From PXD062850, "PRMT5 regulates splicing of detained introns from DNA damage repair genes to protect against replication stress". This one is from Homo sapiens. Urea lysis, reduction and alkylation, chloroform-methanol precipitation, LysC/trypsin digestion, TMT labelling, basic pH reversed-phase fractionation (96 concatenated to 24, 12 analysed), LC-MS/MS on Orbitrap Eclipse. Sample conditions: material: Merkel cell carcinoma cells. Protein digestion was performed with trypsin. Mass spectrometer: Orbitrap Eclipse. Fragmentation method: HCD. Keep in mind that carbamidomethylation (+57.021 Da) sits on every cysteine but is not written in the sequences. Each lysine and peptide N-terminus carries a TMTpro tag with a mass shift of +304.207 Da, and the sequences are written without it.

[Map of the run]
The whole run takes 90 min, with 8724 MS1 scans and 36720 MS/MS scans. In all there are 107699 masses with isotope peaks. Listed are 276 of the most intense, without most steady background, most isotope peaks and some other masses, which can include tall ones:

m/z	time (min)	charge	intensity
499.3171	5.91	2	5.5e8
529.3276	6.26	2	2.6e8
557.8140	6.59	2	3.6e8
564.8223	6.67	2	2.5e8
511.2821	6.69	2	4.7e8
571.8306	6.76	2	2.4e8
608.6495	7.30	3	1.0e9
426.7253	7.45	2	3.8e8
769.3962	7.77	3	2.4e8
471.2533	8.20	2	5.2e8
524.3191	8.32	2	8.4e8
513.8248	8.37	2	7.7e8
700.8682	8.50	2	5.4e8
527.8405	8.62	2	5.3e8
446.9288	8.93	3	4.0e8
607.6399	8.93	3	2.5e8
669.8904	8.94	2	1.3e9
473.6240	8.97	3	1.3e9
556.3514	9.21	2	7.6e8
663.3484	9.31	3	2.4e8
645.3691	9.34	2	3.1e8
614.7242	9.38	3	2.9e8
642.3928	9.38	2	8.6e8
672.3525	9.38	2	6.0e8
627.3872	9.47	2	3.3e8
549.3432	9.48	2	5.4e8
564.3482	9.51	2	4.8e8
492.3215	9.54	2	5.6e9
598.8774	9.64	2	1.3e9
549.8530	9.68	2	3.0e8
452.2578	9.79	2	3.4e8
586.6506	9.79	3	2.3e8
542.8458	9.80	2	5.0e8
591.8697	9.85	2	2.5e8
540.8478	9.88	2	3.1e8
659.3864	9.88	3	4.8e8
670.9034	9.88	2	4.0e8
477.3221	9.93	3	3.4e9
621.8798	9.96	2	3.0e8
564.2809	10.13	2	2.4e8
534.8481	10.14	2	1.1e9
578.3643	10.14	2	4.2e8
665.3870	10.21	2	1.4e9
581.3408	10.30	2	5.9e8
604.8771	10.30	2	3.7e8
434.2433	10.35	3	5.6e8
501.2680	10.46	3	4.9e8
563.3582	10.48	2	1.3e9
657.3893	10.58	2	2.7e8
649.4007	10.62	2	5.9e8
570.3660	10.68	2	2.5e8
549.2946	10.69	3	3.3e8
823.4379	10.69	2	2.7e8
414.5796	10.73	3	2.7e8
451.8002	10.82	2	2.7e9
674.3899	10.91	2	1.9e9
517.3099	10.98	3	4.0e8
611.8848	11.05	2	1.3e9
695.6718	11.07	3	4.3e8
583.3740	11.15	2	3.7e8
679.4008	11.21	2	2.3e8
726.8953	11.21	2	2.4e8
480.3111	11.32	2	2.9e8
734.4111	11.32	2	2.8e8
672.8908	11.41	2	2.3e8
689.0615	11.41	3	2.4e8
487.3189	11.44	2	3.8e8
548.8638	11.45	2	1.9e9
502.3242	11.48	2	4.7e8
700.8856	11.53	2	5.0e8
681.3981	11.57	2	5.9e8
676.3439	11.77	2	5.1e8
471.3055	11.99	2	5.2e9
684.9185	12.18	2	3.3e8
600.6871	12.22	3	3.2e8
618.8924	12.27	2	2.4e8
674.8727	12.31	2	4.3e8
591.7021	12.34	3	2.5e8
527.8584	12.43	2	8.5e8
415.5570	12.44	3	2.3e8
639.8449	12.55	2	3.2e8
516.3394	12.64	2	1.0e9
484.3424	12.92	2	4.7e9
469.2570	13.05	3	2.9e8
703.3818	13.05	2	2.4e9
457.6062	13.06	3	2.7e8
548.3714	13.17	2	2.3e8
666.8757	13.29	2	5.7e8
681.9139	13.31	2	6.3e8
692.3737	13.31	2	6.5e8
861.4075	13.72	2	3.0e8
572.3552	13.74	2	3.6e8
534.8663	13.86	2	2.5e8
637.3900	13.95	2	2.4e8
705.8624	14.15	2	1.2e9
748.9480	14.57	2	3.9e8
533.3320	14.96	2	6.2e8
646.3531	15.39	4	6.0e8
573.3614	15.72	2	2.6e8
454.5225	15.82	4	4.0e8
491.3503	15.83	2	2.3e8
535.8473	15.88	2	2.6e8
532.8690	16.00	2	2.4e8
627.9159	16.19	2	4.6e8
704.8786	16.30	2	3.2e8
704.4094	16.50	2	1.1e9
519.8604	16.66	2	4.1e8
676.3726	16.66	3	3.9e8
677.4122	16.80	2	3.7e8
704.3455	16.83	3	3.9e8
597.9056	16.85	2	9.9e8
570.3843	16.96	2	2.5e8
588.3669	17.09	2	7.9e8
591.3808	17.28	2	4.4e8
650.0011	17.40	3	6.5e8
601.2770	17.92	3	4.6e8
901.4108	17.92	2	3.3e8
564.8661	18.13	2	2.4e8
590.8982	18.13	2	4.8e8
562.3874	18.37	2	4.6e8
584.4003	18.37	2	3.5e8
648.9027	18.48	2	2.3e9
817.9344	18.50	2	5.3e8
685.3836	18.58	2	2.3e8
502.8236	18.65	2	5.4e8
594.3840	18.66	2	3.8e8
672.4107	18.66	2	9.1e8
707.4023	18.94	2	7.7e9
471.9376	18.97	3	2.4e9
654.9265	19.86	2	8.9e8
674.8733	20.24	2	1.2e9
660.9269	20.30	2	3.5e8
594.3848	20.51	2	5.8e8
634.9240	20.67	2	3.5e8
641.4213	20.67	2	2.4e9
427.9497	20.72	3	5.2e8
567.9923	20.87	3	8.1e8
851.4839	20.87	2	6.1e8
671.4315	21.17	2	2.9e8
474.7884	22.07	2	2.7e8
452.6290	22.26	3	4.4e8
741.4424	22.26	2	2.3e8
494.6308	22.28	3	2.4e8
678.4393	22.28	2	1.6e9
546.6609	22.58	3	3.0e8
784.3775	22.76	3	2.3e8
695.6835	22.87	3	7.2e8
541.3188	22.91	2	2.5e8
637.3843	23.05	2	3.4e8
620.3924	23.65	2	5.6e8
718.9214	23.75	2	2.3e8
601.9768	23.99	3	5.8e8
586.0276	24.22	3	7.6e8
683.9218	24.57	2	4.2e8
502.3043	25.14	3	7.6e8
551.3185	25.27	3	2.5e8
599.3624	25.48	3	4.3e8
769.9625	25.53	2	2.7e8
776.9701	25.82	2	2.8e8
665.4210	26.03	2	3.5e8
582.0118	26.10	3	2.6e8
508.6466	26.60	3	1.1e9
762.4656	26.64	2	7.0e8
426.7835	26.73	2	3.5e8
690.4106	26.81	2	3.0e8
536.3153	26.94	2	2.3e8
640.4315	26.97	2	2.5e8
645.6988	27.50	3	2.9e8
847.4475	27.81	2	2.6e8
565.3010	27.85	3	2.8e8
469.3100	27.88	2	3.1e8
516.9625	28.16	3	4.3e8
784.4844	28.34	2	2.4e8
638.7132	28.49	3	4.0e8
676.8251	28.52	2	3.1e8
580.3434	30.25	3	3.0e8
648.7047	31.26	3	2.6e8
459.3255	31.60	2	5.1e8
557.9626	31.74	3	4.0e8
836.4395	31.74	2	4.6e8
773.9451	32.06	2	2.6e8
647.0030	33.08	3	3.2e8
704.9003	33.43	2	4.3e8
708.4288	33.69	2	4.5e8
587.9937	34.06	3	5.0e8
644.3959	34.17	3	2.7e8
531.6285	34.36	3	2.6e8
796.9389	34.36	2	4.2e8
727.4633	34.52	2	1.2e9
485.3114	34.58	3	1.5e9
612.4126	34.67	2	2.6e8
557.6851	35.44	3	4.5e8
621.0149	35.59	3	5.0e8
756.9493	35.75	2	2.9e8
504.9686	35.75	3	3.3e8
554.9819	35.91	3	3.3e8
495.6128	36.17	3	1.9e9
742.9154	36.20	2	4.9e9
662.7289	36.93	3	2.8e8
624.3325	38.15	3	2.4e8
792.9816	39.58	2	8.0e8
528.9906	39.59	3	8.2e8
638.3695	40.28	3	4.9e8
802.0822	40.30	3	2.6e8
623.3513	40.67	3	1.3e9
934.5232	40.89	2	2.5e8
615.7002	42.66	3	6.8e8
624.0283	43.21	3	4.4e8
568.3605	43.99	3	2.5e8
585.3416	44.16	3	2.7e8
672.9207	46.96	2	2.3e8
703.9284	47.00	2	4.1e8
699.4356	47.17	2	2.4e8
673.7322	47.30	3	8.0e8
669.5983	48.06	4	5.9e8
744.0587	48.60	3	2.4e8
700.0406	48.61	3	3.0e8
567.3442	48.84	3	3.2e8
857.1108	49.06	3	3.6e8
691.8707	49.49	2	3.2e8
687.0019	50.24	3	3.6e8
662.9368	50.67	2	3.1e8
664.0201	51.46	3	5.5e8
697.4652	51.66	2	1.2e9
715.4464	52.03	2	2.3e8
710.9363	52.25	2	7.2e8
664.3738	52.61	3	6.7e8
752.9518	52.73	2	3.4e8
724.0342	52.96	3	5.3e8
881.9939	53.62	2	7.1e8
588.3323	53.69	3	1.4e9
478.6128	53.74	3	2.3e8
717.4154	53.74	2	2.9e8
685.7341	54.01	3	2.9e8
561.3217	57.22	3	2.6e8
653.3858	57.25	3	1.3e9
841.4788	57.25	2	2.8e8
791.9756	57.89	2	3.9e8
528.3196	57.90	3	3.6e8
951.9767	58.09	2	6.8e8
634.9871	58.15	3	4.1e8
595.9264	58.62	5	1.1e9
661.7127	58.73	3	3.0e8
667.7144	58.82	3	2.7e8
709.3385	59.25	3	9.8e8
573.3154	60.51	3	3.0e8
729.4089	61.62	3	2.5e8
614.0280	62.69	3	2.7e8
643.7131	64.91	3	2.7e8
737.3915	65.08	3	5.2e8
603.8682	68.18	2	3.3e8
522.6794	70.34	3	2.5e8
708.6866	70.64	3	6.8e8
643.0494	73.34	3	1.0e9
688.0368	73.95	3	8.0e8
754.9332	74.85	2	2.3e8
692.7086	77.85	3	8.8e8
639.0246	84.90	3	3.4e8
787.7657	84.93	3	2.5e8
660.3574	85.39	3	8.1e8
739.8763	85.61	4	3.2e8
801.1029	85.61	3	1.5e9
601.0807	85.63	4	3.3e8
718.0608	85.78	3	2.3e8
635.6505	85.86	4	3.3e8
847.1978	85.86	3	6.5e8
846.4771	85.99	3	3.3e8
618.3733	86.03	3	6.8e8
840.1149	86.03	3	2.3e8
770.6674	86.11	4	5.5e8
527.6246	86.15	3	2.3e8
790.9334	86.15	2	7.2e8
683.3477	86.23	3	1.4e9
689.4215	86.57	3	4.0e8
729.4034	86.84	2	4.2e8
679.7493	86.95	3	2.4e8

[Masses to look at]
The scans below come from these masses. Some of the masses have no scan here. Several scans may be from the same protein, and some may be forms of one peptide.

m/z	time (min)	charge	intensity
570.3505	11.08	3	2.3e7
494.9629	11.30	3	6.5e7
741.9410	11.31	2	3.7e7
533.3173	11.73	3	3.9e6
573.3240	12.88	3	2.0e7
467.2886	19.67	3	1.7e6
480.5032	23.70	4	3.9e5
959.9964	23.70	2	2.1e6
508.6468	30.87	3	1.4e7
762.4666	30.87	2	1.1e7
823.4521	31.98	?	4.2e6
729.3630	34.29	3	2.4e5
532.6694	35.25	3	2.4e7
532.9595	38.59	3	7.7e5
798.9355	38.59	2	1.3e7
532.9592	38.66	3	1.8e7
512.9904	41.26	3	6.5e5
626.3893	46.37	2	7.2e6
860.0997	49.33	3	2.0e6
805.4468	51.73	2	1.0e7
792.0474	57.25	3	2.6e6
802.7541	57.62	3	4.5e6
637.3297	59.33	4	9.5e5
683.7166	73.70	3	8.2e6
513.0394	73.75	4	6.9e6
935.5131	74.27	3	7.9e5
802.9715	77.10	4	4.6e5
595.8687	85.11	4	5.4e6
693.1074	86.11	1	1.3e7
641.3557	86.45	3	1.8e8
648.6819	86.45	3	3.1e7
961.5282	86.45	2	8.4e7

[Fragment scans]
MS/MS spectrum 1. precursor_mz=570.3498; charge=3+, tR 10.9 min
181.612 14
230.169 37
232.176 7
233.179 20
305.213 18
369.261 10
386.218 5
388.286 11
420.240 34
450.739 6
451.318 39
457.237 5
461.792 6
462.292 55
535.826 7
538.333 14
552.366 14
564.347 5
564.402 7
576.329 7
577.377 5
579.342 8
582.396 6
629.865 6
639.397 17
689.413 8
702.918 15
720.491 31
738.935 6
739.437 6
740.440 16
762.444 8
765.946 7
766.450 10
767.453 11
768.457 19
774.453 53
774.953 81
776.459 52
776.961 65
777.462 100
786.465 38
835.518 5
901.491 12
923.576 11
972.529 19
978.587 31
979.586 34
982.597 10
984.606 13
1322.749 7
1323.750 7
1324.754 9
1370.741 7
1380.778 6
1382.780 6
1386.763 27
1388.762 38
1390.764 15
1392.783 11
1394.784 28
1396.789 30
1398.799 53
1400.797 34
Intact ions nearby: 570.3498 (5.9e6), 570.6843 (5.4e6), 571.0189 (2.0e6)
Peak assignments: 462.292 [b3++] | 451.318 [y1] | 786.465 [y4] | 972.529 [y6] | 768.457 [y4-H2O] | 305.213 [tag ion] | 639.397 [y3] | 552.366 [y2] | 901.491 [y5] | 923.576 [b3] | 369.261 [b1++] | 579.342 [b5++] | 535.826 [b4++] | 629.865 [b6++] | 564.347 [prec-H2O+++]
Proposed sequence: KADFSTK
Estimated probability: 0.99
From: DNA mismatch repair protein Msh2 (MSH2, P43246)

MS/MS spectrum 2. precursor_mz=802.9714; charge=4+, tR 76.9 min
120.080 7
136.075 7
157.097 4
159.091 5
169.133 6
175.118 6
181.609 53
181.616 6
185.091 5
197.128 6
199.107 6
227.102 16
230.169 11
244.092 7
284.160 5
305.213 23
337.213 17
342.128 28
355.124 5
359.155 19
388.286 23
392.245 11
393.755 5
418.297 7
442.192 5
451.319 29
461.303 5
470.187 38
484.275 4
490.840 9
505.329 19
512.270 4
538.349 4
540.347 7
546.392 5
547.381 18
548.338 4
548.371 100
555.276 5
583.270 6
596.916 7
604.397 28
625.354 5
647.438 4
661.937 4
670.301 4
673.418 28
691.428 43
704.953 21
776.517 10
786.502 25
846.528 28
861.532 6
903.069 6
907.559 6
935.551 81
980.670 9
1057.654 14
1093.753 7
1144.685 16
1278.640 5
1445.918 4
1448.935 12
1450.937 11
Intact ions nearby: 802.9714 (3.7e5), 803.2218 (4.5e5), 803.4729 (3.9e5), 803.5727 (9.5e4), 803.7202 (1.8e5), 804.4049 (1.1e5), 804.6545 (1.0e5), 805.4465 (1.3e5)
Peak assignments: 548.371 [y2] | 935.551 [b6] | 691.428 [b4] | 470.187 [internal-PEDQ] | 451.319 [y1] | 846.528 [y10++] | 673.418 [b4-H2O] | 604.397 [b3] | 342.128 [internal-PED] | 786.502 [b5-H2O] | 305.213 [tag ion] | 704.953 [y7++] | 505.329 [b2] | 547.381 [y4++] | 227.102 [internal-PE] | 392.245 [b1] | 490.840 [y3++] | 980.670 [y3] | 596.916 [y5++] | 1093.753 [y4] | 244.092 [internal-DQ] | 583.270 [internal-PEDQI] | 169.133 [internal-PV-CO] | 903.069 [y11++] | 907.559 [a6] | 199.107 [internal-PE-CO] | 197.128 [internal-PV] | 185.091 [internal-SP] | 284.160 [internal-SPV] | 546.392 [internal-LK] | 625.354 [internal-PVSEVL] | 670.301 [internal-PEDQIS] | 512.270 [internal-PVSEV] | 157.097 [internal-SP-CO]
Proposed sequence: SIVSLMPEDQISPVSEVLKPK
Estimated probability: 0.99
From: Protein PRR14L (PRR14L, Q5THK1)

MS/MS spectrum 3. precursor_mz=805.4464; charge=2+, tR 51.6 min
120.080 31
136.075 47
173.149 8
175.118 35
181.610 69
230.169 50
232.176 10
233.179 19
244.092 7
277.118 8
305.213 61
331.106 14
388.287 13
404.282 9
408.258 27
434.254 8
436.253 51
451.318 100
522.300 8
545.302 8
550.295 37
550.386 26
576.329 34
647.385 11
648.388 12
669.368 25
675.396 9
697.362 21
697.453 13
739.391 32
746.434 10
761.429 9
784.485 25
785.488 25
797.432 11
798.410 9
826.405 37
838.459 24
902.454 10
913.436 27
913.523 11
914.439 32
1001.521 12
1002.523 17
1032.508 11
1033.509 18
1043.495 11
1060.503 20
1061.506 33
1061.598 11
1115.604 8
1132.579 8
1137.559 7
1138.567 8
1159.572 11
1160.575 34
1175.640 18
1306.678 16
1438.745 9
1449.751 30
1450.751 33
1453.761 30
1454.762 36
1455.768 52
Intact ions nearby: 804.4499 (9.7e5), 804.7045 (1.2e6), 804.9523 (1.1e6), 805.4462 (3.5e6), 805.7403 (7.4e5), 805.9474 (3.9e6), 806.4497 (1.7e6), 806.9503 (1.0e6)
Peak assignments: 451.318 [y1] | 305.213 [tag ion] | 436.253 [b1] | 550.295 [b2] | 826.405 [b4] | 914.439 [b5 isotope] | 120.080 [immonium F] | 913.436 [b5] | 408.258 [a1] | 550.386 [y2] | 785.488 [y4 isotope] | 784.485 [y4] | 669.368 [a3] | 697.362 [b3] | 1060.503 [b6] | 697.453 [y3] | 1159.572 [b7] | 1032.508 [a6] | 913.523 [y5] | 798.410 [a4] | 522.300 [a2]
Proposed sequence: MNFESFVK
Estimated probability: 0.99
From: DNA mismatch repair protein Msh2 (MSH2, P43246)

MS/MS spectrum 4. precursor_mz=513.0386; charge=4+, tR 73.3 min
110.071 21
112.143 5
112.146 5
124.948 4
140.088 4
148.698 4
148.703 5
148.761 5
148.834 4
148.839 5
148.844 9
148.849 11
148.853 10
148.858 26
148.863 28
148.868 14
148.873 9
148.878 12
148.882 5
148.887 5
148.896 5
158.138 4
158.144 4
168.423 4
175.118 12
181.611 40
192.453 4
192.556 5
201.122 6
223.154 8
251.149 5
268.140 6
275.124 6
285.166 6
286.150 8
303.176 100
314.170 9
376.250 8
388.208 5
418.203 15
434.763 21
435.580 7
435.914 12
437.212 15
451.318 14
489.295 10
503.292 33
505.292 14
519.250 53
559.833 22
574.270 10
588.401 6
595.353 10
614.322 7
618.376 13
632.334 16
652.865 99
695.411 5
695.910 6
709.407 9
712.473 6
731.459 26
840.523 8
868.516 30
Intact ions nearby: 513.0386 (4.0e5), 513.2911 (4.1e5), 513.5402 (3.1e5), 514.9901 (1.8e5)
Peak assignments: 303.176 [y2] | 652.865 [b9++] | 519.250 [y4] | 503.292 [b6++] | 868.516 [b5] | 731.459 [b4] | 559.833 [b7++] | 434.763 [b5++] | 110.071 [immonium H] | 632.334 [y5] | 437.212 [internal-HLAD] | 418.203 [y3] | 505.292 [b2] | 618.376 [b3] | 175.118 [y1] | 595.353 [b8++] | 709.407 [b10++] | 286.150 [y2-NH3] | 840.523 [a5] | 223.154 [internal-IH-CO] | 376.250 [b1] | 435.580 [b9+++] | 614.322 [y5-H2O] | 285.166 [y2-H2O] | 275.124 [internal-HH] | 251.149 [internal-IH] | 388.208 [internal-IHH]
Proposed sequence: AEIIHHLADLLTDQR
Estimated probability: 0.99
From: Delta-1-pyrroline-5-carboxylate synthase (ALDH18A1, P54886)

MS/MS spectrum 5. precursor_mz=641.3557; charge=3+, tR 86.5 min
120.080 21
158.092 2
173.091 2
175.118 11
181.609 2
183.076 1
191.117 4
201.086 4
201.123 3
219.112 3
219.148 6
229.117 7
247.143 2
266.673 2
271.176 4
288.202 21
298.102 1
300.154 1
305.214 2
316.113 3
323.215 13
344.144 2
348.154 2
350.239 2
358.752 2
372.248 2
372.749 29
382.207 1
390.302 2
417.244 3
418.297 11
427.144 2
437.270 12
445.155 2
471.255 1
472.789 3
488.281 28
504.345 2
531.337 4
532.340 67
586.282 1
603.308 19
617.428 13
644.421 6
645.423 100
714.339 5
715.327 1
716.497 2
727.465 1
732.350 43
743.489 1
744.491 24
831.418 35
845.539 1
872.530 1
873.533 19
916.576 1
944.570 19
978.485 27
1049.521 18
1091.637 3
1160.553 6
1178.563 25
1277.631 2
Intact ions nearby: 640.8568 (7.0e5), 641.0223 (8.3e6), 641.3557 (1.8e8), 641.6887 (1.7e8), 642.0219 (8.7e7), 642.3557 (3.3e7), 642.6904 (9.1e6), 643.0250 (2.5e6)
Peak assignments: 645.423 [b3] | 532.340 [b2] | 732.350 [y6] | 831.418 [y7] | 488.281 [y4] | 978.485 [y8] | 1178.563 [y10] | 744.491 [b4] | 288.202 [y2] | 120.080 [immonium F] | 944.570 [b6] | 873.533 [b5] | 603.308 [y5] | 1049.521 [y9] | 617.428 [a3] | 175.118 [y1] | 418.297 [b1] | 229.117 [internal-VE] | 219.148 [internal-FV-CO] | 1160.553 [y10-H2O] | 714.339 [y6-H2O] | 271.176 [y2-NH3] | 201.086 [internal-EA] | 191.117 [internal-AF-CO] | 316.113 [internal-EDA] | 417.244 [y3] | 1091.637 [b7] | 219.112 [internal-AF] | 201.123 [internal-VE-CO] | 158.092 [y1-NH3] | 247.143 [internal-FV] | 305.214 [tag ion] | 504.345 [a2] | 716.497 [a4] | 390.302 [a1] | 348.154 [internal-EAF] | 173.091 [internal-EA-CO] | 445.155 [internal-EDAE] | 1277.631 [y11] | 344.144 [internal-VED] | 183.076 [internal-EA-H2O] | 300.154 [internal-VEA] | 586.282 [y5-NH3] | 916.576 [a6] | 727.465 [b4-NH3] | 471.255 [y4-NH3] | 715.327 [y6-NH3] | 845.539 [a5] | 298.102 [internal-EDA-H2O]
Proposed sequence: LNLVEAFVEDAELR
Estimated probability: 0.99
From: DNA mismatch repair protein Msh2 (MSH2, P43246)

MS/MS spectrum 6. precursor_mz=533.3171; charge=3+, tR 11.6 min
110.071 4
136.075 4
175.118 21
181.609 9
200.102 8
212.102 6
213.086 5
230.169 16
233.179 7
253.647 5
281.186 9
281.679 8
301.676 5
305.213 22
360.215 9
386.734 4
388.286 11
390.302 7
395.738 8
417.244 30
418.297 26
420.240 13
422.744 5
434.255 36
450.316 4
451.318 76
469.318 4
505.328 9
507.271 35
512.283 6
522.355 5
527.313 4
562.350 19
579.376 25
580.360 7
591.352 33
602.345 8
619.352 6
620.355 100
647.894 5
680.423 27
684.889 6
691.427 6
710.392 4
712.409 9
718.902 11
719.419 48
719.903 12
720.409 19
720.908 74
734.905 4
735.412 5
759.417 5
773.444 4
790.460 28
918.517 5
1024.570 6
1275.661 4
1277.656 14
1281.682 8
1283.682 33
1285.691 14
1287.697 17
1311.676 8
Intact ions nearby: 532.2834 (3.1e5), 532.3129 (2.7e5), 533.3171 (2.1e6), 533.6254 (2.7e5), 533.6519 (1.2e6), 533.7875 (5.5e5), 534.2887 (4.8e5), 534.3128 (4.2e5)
Peak assignments: 620.355 [b3] | 451.318 [y1] | 719.419 [b4] | 507.271 [b2] | 790.460 [b5] | 680.423 [y3] | 579.376 [y2] | 305.213 [tag ion] | 562.350 [y2-NH3] | 420.240 [b1] | 200.102 [internal-AQ] | 395.738 [y4-H2O++] | 602.345 [b3-H2O] | 281.679 [y2-NH3++] | 691.427 [a4] | 918.517 [b6] | 527.313 [prec-H2O+++]
Proposed sequence: DSIVAQTQK
Estimated probability: 0.99
From: Protein PRR14L (PRR14L, Q5THK1)

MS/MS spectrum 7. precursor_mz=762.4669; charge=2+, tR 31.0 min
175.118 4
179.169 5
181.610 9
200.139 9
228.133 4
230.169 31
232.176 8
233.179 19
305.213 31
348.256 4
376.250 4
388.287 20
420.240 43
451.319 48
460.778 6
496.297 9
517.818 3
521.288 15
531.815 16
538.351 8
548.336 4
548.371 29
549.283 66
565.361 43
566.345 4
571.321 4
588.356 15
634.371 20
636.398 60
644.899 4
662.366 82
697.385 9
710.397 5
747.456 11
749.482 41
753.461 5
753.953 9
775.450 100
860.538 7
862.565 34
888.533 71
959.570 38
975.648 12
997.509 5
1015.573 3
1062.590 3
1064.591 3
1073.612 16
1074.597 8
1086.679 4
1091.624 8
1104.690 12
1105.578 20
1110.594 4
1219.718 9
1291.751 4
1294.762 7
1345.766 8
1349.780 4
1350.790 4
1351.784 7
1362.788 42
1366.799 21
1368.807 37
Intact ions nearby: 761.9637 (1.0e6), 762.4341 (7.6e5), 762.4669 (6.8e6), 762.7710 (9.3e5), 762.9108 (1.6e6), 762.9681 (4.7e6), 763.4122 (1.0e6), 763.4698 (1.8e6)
Peak assignments: 775.450 [b4] | 662.366 [b3] | 888.533 [b5] | 549.283 [b2] | 636.398 [y3] | 451.319 [y1] | 420.240 [b1] | 565.361 [y2] | 749.482 [y4] | 959.570 [b6] | 862.565 [y5] | 305.213 [tag ion] | 634.371 [a3] | 1073.612 [b7] | 521.288 [a2] | 1104.690 [y7] | 975.648 [y6] | 747.456 [a4] | 753.953 [prec-NH3++] | 860.538 [a5] | 753.461 [prec-H2O++] | 548.336 [y2-NH3] | 1086.679 [y7-H2O]
Proposed sequence: DEILLANK
Estimated probability: 0.99
From: Delta-1-pyrroline-5-carboxylate synthase (ALDH18A1, P54886)

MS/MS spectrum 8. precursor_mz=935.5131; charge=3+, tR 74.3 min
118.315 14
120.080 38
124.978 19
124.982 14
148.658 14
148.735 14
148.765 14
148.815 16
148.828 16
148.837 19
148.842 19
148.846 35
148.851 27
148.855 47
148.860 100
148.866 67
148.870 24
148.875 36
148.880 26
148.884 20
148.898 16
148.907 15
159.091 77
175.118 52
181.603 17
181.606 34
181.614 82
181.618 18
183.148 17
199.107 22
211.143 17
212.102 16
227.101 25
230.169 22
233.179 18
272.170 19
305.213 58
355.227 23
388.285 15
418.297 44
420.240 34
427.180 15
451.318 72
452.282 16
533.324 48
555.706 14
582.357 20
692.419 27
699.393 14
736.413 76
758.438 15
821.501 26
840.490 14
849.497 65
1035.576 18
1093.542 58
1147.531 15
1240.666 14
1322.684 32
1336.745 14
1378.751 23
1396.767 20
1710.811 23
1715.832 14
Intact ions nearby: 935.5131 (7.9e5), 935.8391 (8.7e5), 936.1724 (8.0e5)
Peak assignments: 159.091 [immonium W] | 736.413 [b5] | 849.497 [b6] | 305.213 [tag ion] | 175.118 [y1] | 418.297 [b1] | 120.080 [immonium F] | 692.419 [y6-NH3] | 821.501 [a6] | 355.227 [y6++] | 1378.751 [y12-NH3] | 272.170 [y2] | 1035.576 [b7] | 427.180 [internal-PEAE]
Proposed sequence: LSSSGIWANTSPEAELFPALRPR with an M+1 precursor
Estimated probability: 0.85
Close rivals: LSSSGIWAN[+0.9840]TSPEAELFPALRPR (prob. 0.05)
Deamidation and a 13C precursor both add about 1 Da.
From: Tripartite motif-containing protein 26 (TRIM26, Q12899)

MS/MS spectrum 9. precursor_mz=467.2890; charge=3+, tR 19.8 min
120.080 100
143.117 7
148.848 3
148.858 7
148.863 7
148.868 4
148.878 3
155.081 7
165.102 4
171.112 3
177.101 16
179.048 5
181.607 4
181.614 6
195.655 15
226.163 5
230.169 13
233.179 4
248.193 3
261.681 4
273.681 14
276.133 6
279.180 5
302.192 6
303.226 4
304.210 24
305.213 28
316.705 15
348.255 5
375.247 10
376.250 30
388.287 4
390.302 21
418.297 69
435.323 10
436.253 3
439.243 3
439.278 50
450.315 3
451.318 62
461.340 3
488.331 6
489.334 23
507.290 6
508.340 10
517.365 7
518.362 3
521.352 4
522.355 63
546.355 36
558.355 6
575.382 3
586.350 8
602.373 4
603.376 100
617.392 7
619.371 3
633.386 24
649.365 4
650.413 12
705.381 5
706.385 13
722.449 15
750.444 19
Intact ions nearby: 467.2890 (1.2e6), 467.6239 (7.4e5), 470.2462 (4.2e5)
Peak assignments: 603.376 [b3] | 120.080 [immonium F] | 418.297 [b1] | 522.355 [y2] | 451.318 [y1] | 546.355 [b2] | 305.213 [tag ion] | 633.386 [y3-NH3] | 390.302 [a1] | 750.444 [b4] | 722.449 [a4] | 650.413 [y3] | 586.350 [b3-NH3] | 276.133 [internal-FQ] | 226.163 [y1++] | 261.681 [y2++] | 575.382 [a3] | 518.362 [a2]
Proposed sequence: IQGFQAK
Estimated probability: 0.99
From: Tripartite motif-containing protein 26 (TRIM26, Q12899)

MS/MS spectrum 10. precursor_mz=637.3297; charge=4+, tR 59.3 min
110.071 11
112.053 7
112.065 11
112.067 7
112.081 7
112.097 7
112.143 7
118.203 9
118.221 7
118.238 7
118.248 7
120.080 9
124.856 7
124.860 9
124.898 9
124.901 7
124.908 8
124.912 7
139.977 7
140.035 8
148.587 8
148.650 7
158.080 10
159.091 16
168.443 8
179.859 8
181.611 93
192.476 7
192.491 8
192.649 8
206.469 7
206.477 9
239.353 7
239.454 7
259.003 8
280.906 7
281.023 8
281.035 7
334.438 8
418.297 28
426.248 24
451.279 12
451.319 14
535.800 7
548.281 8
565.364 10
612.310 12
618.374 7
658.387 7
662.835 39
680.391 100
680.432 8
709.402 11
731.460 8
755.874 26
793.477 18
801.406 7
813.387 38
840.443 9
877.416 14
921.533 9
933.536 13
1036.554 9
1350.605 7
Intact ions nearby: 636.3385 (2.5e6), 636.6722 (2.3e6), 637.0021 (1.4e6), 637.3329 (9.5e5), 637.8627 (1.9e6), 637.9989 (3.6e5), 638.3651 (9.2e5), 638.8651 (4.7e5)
Peak assignments: 680.391 [b3] | 662.835 [y8++] | 813.387 [y10++] | 418.297 [b1] | 755.874 [y9++] | 426.248 [y4++] | 793.477 [b4] | 159.091 [immonium W] | 451.319 [y1] | 877.416 [y11++] | 612.310 [y7++] | 565.364 [b2] | 120.080 [immonium F] | 921.533 [b5] | 1036.554 [b6] | 548.281 [y6++]
Proposed sequence: IFDLQDWTQEDERDK
Estimated probability: 0.99
From: Succinate--CoA ligase [ADP-forming] subunit beta, mitochondrial (SUCLA2, Q9P2R7)

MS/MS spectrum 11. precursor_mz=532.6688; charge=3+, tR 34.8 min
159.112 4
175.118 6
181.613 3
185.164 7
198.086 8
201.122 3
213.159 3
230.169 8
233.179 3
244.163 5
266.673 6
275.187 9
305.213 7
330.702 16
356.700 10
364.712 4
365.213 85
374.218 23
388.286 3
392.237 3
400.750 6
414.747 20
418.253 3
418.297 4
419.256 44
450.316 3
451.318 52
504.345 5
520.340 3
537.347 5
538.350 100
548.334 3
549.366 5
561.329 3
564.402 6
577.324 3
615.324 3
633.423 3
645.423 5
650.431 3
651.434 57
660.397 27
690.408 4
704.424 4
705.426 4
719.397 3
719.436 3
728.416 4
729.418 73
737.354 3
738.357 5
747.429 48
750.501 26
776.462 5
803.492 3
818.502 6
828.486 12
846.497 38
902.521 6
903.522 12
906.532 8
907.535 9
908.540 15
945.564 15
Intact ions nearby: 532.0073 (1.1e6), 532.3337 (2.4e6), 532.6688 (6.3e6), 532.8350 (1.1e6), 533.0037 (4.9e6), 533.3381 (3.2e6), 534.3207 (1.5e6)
Peak assignments: 538.350 [y2] | 729.418 [b4-H2O] | 651.434 [y3] | 451.318 [y1] | 747.429 [b4] | 419.256 [b1] | 846.497 [b5] | 660.397 [b3] | 750.501 [y4] | 945.564 [b6] | 828.486 [b5-H2O] | 185.164 [internal-VL-CO] | 305.213 [tag ion] | 818.502 [a5] | 504.345 [a2] | 633.423 [y3-H2O] | 520.340 [y2-H2O] | 213.159 [internal-VL] | 201.122 [internal-LS] | 719.436 [a4]
Proposed sequence: NLQSVVLSK
Estimated probability: 0.99
From: DNA mismatch repair protein Msh2 (MSH2, P43246)

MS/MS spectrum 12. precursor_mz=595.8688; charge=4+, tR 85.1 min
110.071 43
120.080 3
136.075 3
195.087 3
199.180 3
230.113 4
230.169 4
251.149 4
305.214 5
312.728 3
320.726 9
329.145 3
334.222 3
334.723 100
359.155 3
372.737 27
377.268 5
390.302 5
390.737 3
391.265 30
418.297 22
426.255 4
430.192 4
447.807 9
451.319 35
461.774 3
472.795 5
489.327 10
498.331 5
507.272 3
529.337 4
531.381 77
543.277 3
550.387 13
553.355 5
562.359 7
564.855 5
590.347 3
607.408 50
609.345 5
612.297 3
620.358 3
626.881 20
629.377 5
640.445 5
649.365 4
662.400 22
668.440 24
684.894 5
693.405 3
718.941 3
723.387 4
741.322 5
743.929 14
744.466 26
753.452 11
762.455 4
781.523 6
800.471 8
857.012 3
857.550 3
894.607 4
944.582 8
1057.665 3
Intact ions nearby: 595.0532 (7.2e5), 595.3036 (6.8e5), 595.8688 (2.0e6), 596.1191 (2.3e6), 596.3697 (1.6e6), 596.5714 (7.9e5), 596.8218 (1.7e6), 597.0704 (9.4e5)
Peak assignments: 334.723 [b3++] | 531.381 [b2] | 607.408 [y3] | 110.071 [immonium H] | 451.319 [y1] | 391.265 [b4++] | 372.737 [y4++] | 744.466 [y4] | 668.440 [b3] | 662.400 [b9++] | 418.297 [b1] | 626.881 [b8++] | 743.929 [y11++] | 550.387 [y2] | 753.452 [b11-H2O++] | 489.327 [b6-H2O++] | 447.807 [b5++] | 944.582 [y6] | 800.471 [y12++] | 562.359 [b7++] | 781.523 [b4] | 553.355 [b7-H2O++] | 640.445 [a3] | 305.214 [tag ion] | 629.377 [y9++] | 564.855 [y8++] | 498.331 [b6++] | 390.302 [a1] | 684.894 [y10-NH3++] | 472.795 [y6++] | 230.113 [internal-TQ] | 894.607 [b5] | 430.192 [internal-TQEA] | 529.337 [y7++] | 251.149 [internal-LH] | 762.455 [b11++] | 195.087 [internal-HG] | 857.550 [y5] | 359.155 [internal-TQE] | 1057.665 [y7] | 718.941 [b10++] | 693.405 [y10++] | 329.145 [internal-QEA] | 857.012 [y13++]
Proposed sequence: ILHLLTQEALSIHGVK
Estimated probability: 0.99
From: Delta-1-pyrroline-5-carboxylate synthase (ALDH18A1, P54886)

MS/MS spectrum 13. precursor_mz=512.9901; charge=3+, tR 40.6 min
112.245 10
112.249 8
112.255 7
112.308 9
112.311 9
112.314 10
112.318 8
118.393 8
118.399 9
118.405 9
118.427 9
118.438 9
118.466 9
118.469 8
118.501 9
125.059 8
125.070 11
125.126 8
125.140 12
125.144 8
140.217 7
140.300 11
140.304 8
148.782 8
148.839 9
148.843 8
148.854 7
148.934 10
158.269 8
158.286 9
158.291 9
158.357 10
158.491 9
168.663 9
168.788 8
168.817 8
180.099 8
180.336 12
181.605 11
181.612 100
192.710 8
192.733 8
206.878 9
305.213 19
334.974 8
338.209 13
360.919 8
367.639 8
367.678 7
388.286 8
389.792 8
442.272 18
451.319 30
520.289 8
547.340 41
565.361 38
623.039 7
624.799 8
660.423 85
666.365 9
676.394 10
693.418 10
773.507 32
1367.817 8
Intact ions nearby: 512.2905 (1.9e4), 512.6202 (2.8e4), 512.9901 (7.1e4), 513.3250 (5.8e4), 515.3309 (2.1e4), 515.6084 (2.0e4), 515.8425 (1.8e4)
Peak assignments: 660.423 [b3] | 547.340 [b2] | 565.361 [y2] | 773.507 [b4] | 451.319 [y1] | 305.213 [tag ion] | 676.394 [y3-NH3] | 693.418 [y3]
Proposed sequence: LELLAQNK
Estimated probability: 0.99
From: Centriole and centriolar satellite protein OFD1 (OFD1, O75665)

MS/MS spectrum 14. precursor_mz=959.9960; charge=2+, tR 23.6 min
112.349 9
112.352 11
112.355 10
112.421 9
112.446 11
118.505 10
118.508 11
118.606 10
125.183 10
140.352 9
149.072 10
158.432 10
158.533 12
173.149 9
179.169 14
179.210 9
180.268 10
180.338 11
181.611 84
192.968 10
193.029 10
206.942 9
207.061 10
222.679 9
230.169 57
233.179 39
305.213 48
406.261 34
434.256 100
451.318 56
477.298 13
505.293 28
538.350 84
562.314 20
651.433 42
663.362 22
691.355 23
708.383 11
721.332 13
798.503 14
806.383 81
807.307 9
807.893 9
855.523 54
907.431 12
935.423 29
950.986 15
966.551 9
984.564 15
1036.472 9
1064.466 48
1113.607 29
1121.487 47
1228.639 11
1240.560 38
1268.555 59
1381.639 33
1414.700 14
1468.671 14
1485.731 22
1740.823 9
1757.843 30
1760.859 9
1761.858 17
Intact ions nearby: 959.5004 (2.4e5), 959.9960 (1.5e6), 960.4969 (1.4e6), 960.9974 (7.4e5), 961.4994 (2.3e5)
Peak assignments: 434.256 [b1] | 538.350 [y2] | 806.383 [b5] | 1268.555 [b9] | 451.318 [y1] | 855.523 [y5] | 305.213 [tag ion] | 1064.466 [b7] | 1121.487 [b8] | 651.433 [y3] | 1240.560 [a9] | 406.261 [a1] | 1381.639 [b10] | 935.423 [b6] | 1113.607 [y7] | 505.293 [b2] | 691.355 [b4] | 1485.731 [y11] | 663.362 [a4] | 562.314 [b3] | 984.564 [y6] | 950.986 [prec-H2O++] | 1468.671 [b11] | 798.503 [y4] | 1414.700 [y10] | 477.298 [a2] | 907.431 [a6] | 1228.639 [y8] | 1036.472 [a7] | 966.551 [y6-H2O]
Proposed sequence: EAGEDEEGFLSK
Estimated probability: 0.99
From: DnaJ homolog subfamily A member 3, mitochondrial (DNAJA3, Q96EY1)

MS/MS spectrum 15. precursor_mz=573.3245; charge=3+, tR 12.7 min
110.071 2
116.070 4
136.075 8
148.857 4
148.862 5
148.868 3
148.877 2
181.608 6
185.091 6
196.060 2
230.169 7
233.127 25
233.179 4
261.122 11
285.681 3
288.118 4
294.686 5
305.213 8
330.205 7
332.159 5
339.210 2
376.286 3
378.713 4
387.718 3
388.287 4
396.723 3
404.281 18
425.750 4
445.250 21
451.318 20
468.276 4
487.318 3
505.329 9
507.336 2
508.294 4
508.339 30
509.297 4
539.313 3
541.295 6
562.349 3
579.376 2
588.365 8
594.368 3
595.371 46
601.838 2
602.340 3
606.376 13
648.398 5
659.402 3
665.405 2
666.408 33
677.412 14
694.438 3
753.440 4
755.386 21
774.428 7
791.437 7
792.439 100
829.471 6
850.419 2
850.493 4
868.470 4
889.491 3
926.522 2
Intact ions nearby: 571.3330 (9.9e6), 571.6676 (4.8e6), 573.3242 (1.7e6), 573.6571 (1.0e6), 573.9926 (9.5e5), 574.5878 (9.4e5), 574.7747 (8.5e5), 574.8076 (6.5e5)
Peak assignments: 792.439 [b5] | 595.371 [y3] | 666.408 [y4] | 508.339 [y2] | 233.127 [internal-PY-CO] | 451.318 [y1] | 404.281 [b1] | 677.412 [b4] | 606.376 [b3] | 261.122 [internal-PY] | 505.329 [b2] | 136.075 [immonium Y] | 305.213 [tag ion] | 588.365 [b3-H2O] | 774.428 [b5-H2O] | 829.471 [y5] | 648.398 [y4-H2O] | 332.159 [internal-PYA] | 288.118 [internal-TAD] | 889.491 [b6] | 376.286 [a1] | 659.402 [b4-H2O] | 487.318 [b2-H2O] | 926.522 [y6]
Proposed sequence: VTTADPYASGK
Estimated probability: 0.99
From: Large ribosomal subunit protein bL19m (MRPL19, P49406)

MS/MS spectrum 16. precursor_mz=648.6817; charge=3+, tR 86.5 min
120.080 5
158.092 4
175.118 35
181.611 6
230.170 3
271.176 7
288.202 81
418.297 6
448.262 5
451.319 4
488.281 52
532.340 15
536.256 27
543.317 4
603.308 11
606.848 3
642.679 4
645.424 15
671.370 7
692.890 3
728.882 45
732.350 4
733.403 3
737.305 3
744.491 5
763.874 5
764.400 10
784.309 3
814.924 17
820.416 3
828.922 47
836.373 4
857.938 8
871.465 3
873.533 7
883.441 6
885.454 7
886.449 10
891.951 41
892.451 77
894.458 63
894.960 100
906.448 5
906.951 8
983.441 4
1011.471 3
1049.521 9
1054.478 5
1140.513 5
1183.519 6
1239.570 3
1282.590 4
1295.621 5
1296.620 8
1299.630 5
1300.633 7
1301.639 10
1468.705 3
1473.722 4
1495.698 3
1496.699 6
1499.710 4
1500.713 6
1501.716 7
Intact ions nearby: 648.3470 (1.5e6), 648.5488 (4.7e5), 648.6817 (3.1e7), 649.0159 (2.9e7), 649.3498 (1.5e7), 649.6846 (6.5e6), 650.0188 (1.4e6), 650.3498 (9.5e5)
Relative to scan 5, this peptide measures about 21.98 Da heavier. Recurring here: that scan's b3, b4, y1, y2, y4, y5, y6 and y9.
Peak assignments: 288.202 [y2] | 488.281 [y4] | 175.118 [y1] | 532.340 [b2] | 645.424 [b3] | 603.308 [y5] | 1049.521 [y9] | 271.176 [y2-NH3] | 1183.519 [y10-NH3] | 418.297 [b1] | 744.491 [b4] | 120.080 [immonium F] | 763.874 [y13++] | 732.350 [y6] | 158.092 [y1-NH3] | 1282.590 [y11-NH3] | 642.679 [prec-H2O+++]
Proposed sequence: LNLVEAFVEDAELR with a sodium ion in place of a proton (+21.982 Da) (unlocalised)
Estimated probability: 0.90
From: DNA mismatch repair protein Msh2 (MSH2, P43246)

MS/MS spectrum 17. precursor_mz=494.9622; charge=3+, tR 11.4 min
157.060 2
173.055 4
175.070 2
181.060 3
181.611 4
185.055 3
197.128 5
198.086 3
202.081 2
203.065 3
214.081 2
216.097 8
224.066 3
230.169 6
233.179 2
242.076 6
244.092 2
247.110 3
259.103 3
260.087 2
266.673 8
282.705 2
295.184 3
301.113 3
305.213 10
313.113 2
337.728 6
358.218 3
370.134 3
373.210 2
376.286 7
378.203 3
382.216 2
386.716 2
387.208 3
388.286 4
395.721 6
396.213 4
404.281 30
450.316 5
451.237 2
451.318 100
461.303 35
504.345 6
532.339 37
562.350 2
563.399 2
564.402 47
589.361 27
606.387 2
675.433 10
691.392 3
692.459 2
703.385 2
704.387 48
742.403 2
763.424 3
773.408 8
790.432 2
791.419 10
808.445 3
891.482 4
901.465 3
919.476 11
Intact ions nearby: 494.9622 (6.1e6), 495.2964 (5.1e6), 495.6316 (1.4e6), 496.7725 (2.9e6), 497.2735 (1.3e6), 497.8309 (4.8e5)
Peak assignments: 451.318 [y1] | 704.387 [b5] | 564.402 [y2] | 532.339 [b3] | 461.303 [b2] | 404.281 [b1] | 589.361 [b4] | 919.476 [b7] | 675.433 [y3-NH3] | 791.419 [b6] | 305.213 [tag ion] | 216.097 [internal-SQ] | 773.408 [b6-H2O] | 376.286 [a1] | 504.345 [a3] | 242.076 [internal-GDS-H2O] | 173.055 [internal-GD] | 891.482 [a7] | 901.465 [b7-H2O] | 301.113 [internal-GAGD] | 185.055 [internal-DS-H2O] | 203.065 [internal-DS] | 763.424 [a6] | 198.086 [internal-SQ-H2O] | 175.070 [internal-DS-CO] | 282.705 [y2++] | 244.092 [internal-AGD] | 260.087 [internal-GDS] | 692.459 [y3]
Proposed sequence: VGAGDSQLK
Estimated probability: 0.99
From: DNA mismatch repair protein Msh2 (MSH2, P43246)

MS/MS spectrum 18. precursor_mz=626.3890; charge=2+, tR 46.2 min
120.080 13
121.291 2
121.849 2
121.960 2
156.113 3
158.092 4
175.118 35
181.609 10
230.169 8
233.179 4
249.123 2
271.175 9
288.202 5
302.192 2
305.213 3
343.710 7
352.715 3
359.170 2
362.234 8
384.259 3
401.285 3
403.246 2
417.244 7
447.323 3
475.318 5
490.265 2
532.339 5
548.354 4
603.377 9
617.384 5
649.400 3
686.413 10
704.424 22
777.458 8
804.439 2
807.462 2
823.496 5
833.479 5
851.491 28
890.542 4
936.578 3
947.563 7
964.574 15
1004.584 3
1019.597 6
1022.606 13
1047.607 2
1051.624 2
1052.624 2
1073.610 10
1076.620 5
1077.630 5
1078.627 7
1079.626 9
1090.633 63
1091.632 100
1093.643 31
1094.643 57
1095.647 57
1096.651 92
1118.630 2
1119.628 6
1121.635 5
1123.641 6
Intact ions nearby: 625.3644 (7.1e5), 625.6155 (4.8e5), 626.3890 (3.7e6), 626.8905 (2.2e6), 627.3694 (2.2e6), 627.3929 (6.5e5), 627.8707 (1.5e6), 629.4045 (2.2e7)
Peak assignments: 175.118 [y1] | 851.491 [b6] | 704.424 [b5] | 964.574 [b7] | 120.080 [immonium F] | 686.413 [b5-H2O] | 271.175 [y2-NH3] | 603.377 [b4] | 777.458 [y7] | 362.234 [b1] | 833.479 [b6-H2O] | 823.496 [a6] | 475.318 [b2] | 617.384 [prec-H2O++] | 288.202 [y2] | 532.339 [b3] | 890.542 [y8] | 158.092 [y1-NH3] | 548.354 [y4] | 649.400 [y5] | 936.578 [a7] | 401.285 [y3] | 447.323 [a2] | 305.213 [tag ion] | 384.259 [y3-NH3]
Proposed sequence: GLGATFILR
Estimated probability: 0.99
From: Large ribosomal subunit protein bL19m (MRPL19, P49406)

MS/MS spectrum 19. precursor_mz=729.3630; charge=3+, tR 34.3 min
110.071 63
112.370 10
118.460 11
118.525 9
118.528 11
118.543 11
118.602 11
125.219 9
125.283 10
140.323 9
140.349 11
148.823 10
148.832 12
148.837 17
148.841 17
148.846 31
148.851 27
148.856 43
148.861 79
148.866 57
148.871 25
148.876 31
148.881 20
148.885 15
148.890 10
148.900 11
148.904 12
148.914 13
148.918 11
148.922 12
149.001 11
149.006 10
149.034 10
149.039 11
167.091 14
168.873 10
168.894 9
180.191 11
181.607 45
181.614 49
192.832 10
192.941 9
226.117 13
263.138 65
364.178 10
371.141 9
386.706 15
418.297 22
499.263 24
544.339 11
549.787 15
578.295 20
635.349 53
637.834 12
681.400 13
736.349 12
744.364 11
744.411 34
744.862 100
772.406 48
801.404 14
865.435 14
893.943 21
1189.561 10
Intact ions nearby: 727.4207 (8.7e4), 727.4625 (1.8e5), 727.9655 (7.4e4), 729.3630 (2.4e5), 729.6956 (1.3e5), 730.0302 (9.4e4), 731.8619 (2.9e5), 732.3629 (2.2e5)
Peak assignments: 744.862 [b11++] | 263.138 [y2] | 110.071 [immonium H] | 635.349 [b3] | 772.406 [b4] | 744.411 [a4] | 499.263 [b6++] | 418.297 [b1] | 893.943 [b14++] | 578.295 [b8++] | 386.706 [b4++] | 549.787 [b7++] | 865.435 [b13++] | 801.404 [b12++] | 736.349 [b11-NH3++] | 1189.561 [y11]
Proposed sequence: LGCHPQTGFADIQGHPF
Estimated probability: 0.99
From: Protein kinase C iota type (PRKCI, P41743)

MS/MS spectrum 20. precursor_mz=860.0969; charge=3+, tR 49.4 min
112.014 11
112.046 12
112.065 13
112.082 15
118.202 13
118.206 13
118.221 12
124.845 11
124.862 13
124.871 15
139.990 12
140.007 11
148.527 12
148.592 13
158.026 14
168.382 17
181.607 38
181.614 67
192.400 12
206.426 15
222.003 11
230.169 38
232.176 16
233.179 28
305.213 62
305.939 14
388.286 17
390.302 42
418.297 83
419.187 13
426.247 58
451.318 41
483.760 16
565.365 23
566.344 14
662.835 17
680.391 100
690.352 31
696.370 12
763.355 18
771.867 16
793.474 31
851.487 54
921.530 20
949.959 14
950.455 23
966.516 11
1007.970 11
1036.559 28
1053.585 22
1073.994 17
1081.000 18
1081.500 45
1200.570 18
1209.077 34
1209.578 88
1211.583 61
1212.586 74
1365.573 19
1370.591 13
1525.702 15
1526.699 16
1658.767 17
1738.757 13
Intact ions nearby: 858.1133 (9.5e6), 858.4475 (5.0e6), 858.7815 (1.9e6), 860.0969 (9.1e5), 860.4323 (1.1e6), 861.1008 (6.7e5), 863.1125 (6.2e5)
Relative to scan 10, this peptide measures about 31.98 Da heavier. Recurring here: that scan's b2, b3, b4, b5, b6, y1, y4++ and y8++. Moved by the same mass, divided by the ion's charge: scan 10's y9++ to 771.867.
Peak assignments: 680.391 [b3] | 418.297 [b1] | 305.213 [tag ion] | 426.247 [y4++] | 851.487 [y4] | 1081.500 [y14++ isotope] | 390.302 [a1] | 451.318 [y1] | 793.474 [b4] | 1036.559 [b6] | 565.365 [b2] | 950.455 [y12++ isotope] | 921.530 [b5] | 763.355 [y9-NH3++] | 1081.000 [y14++] | 662.835 [y8++] | 771.867 [y9++] | 1526.699 [y9-NH3 isotope] | 483.760 [y5++] | 1525.702 [y9-NH3] | 566.344 [y2] | 949.959 [y12++] | 966.516 [y5]
Proposed sequence: IFDLQDW[+31.9898]TQEDERDK
Estimated probability: 0.90
From: Succinate--CoA ligase [ADP-forming] subunit beta, mitochondrial (SUCLA2, Q9P2R7)

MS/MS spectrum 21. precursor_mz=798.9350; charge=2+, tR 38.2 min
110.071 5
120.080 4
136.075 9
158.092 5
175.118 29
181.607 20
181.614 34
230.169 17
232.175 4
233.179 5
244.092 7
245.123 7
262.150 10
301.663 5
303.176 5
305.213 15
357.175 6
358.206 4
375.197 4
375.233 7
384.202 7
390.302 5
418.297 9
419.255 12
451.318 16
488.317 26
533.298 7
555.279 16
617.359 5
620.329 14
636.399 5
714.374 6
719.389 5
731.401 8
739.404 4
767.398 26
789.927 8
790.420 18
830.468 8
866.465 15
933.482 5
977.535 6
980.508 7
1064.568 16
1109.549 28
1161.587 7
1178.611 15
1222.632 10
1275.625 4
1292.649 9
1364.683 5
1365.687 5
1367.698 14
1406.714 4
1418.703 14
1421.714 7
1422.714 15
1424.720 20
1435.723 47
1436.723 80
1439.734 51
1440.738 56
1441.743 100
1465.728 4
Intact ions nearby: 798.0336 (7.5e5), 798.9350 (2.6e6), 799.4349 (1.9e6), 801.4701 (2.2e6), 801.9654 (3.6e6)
Peak assignments: 175.118 [y1] | 1109.549 [b7] | 767.398 [b4] | 488.317 [y4] | 790.420 [prec-NH3++] | 1064.568 [y9] | 305.213 [tag ion] | 866.465 [b5] | 1178.611 [y10] | 620.329 [b3] | 419.255 [b1] | 1222.632 [b8] | 262.150 [y2] | 789.927 [prec-H2O++] | 830.468 [y7] | 731.401 [y6] | 245.123 [y2-NH3] | 533.298 [b2] | 375.233 [y3] | 980.508 [b6] | 1161.587 [y10-NH3] | 714.374 [y6-NH3] | 357.175 [internal-NEI] | 977.535 [y8] | 158.092 [y1-NH3] | 617.359 [y5] | 120.080 [immonium F] | 739.404 [a4] | 358.206 [y3-NH3]
Proposed sequence: NNSFVNEIISR
Estimated probability: 0.99
From: DNA mismatch repair protein Msh2 (MSH2, P43246)

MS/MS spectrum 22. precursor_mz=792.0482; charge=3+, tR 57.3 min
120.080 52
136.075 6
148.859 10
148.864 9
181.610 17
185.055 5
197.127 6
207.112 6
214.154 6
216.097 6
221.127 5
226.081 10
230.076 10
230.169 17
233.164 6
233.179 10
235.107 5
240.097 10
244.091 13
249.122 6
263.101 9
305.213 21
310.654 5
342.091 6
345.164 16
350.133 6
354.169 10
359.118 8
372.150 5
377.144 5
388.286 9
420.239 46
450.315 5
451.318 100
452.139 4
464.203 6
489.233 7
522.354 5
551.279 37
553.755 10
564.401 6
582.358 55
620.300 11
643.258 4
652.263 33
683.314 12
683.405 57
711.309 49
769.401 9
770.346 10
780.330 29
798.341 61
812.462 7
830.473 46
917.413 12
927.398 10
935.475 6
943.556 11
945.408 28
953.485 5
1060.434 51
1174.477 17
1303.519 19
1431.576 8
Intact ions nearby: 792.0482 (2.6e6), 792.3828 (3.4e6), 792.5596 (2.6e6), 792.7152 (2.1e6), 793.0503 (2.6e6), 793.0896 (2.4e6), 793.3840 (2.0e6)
Peak assignments: 451.318 [y1] | 798.341 [b4] | 683.405 [y3] | 582.358 [y2] | 120.080 [immonium F] | 1060.434 [b6] | 711.309 [b3] | 830.473 [y4] | 420.239 [b1] | 551.279 [b2] | 780.330 [b4-H2O] | 945.408 [b5] | 305.213 [tag ion] | 1303.519 [b8] | 1174.477 [b7] | 244.091 [internal-NE] | 917.413 [a5] | 683.314 [a3] | 943.556 [y5] | 927.398 [b5-H2O] | 226.081 [internal-NE-H2O] | 230.076 [internal-DN] | 770.346 [a4] | 263.101 [internal-FD] | 359.118 [internal-DNE] | 1431.576 [b9] | 812.462 [y4-H2O] | 216.097 [internal-NE-CO] | 207.112 [internal-SF-CO] | 350.133 [internal-SFD] | 249.122 [internal-FT] | 235.107 [internal-SF] | 372.150 [internal-NEQ] | 377.144 [internal-FDN] | 221.127 [internal-FT-CO]
Proposed sequence: DMCSFDNEQLFTMK
Estimated probability: 0.99
From: Protein kinase C iota type (PRKCI, P41743)

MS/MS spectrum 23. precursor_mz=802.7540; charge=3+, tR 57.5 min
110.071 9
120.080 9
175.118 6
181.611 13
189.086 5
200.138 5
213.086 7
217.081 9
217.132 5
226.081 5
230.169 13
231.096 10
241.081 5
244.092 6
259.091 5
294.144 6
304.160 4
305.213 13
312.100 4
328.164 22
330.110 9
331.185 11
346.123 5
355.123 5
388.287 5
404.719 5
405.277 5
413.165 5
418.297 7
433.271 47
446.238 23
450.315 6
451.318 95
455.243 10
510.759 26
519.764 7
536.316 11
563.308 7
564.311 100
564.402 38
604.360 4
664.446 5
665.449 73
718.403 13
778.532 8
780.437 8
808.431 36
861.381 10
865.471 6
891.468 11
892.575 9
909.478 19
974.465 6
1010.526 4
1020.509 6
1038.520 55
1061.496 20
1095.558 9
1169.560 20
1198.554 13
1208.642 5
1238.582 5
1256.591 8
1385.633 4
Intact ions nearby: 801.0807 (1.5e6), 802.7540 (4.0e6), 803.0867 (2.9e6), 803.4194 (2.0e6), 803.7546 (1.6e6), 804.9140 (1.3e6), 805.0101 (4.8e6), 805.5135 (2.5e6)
Peak assignments: 564.311 [b2] | 451.318 [y1] | 665.449 [y3] | 1038.520 [b6] | 433.271 [b1] | 564.402 [y2] | 808.431 [b4] | 1169.560 [b7] | 909.478 [b5] | 305.213 [tag ion] | 891.468 [b5-H2O] | 536.316 [a2] | 231.096 [internal-TE] | 892.575 [y5] | 217.081 [internal-SE] | 120.080 [immonium F] | 780.437 [a4] | 778.532 [y4] | 1256.591 [b8] | 213.086 [internal-TE-H2O] | 1020.509 [b6-H2O] | 244.092 [internal-EN] | 226.081 [internal-EN-H2O] | 405.277 [a1] | 241.081 [internal-EE-H2O] | 346.123 [internal-SEE] | 189.086 [internal-SE-CO] | 259.091 [internal-EE] | 1238.582 [b8-H2O] | 1385.633 [b9] | 1010.526 [a6]
Proposed sequence: QMPFTEMSEENITIK
Estimated probability: 0.99
From: DNA mismatch repair protein Msh2 (MSH2, P43246)

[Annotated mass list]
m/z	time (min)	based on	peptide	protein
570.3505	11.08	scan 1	KADFSTK	MSH2
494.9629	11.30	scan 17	VGAGDSQLK	MSH2
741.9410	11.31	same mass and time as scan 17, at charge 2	VGAGDSQLK	MSH2
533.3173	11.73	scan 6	DSIVAQTQK	PRR14L
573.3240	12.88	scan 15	VTTADPYASGK	MRPL19
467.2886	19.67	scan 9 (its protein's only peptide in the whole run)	IQGFQAK	TRIM26 (rests on one peptide)
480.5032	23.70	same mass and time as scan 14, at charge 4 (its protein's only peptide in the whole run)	EAGEDEEGFLSK	DNAJA3 (rests on one peptide)
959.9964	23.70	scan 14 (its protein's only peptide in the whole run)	EAGEDEEGFLSK	DNAJA3 (rests on one peptide)
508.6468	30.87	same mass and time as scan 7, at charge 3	DEILLANK	ALDH18A1
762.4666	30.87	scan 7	DEILLANK	ALDH18A1
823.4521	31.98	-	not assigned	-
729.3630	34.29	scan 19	LGCHPQTGFADIQGHPF	PRKCI
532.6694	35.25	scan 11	NLQSVVLSK	MSH2
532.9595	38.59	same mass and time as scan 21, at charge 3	NNSFVNEIISR	MSH2
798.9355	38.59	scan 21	NNSFVNEIISR	MSH2
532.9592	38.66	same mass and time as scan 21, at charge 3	NNSFVNEIISR	MSH2
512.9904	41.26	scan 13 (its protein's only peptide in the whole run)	LELLAQNK	OFD1 (rests on one peptide)
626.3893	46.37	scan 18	GLGATFILR	MRPL19
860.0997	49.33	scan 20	IFDLQDW[+31.9898]TQEDERDK	SUCLA2
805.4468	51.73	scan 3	MNFESFVK	MSH2
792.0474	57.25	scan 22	DMCSFDNEQLFTMK	PRKCI
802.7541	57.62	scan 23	QMPFTEMSEENITIK	MSH2
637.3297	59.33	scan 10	IFDLQDWTQEDERDK	SUCLA2
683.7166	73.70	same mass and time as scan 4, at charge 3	AEIIHHLADLLTDQR	ALDH18A1
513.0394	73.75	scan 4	AEIIHHLADLLTDQR	ALDH18A1
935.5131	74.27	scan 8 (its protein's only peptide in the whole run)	LSSSGIWANTSPEAELFPALRPR with an M+1 precursor	TRIM26 (rests on one peptide)
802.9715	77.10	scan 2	SIVSLMPEDQISPVSEVLKPK	PRR14L
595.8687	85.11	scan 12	ILHLLTQEALSIHGVK	ALDH18A1
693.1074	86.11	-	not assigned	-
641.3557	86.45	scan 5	LNLVEAFVEDAELR	MSH2
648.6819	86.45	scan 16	LNLVEAFVEDAELR plus a sodium ion in place of a proton (+21.982 Da), site not determined	MSH2
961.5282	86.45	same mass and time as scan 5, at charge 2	LNLVEAFVEDAELR	MSH2

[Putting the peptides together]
- Scans 1, 3, 5, 11, 16, 17, 21 and 23: 7 peptides of DNA mismatch repair protein Msh2 (MSH2, P43246). These scans cover residues 74-90, 229-235, 360-373, 712-720, 893-907 and 919-929 of its 934 residues.
- Scans 2 and 6: 2 peptides of Protein PRR14L (PRR14L, Q5THK1). These scans cover residues 571-591 and 1455-1463 of its 2151 residues.
- Scans 4, 7 and 12: 3 peptides of Delta-1-pyrroline-5-carboxylate synthase (ALDH18A1, P54886). These scans cover residues 386-408 and 515-530 of its 795 residues.
- Scans 8 and 9: 2 peptides of Tripartite motif-containing protein 26 (TRIM26, Q12899). These scans cover residues 163-169 and 465-487 of its 539 residues.
- Scans 15 and 18: 2 peptides of Large ribosomal subunit protein bL19m (MRPL19, P49406). These scans cover residues 119-129 and 144-152 of its 292 residues.
- Scans 19 and 22: 2 peptides of Protein kinase C iota type (PRKCI, P41743). These scans cover residues 56-69 and 505-521 of its 596 residues.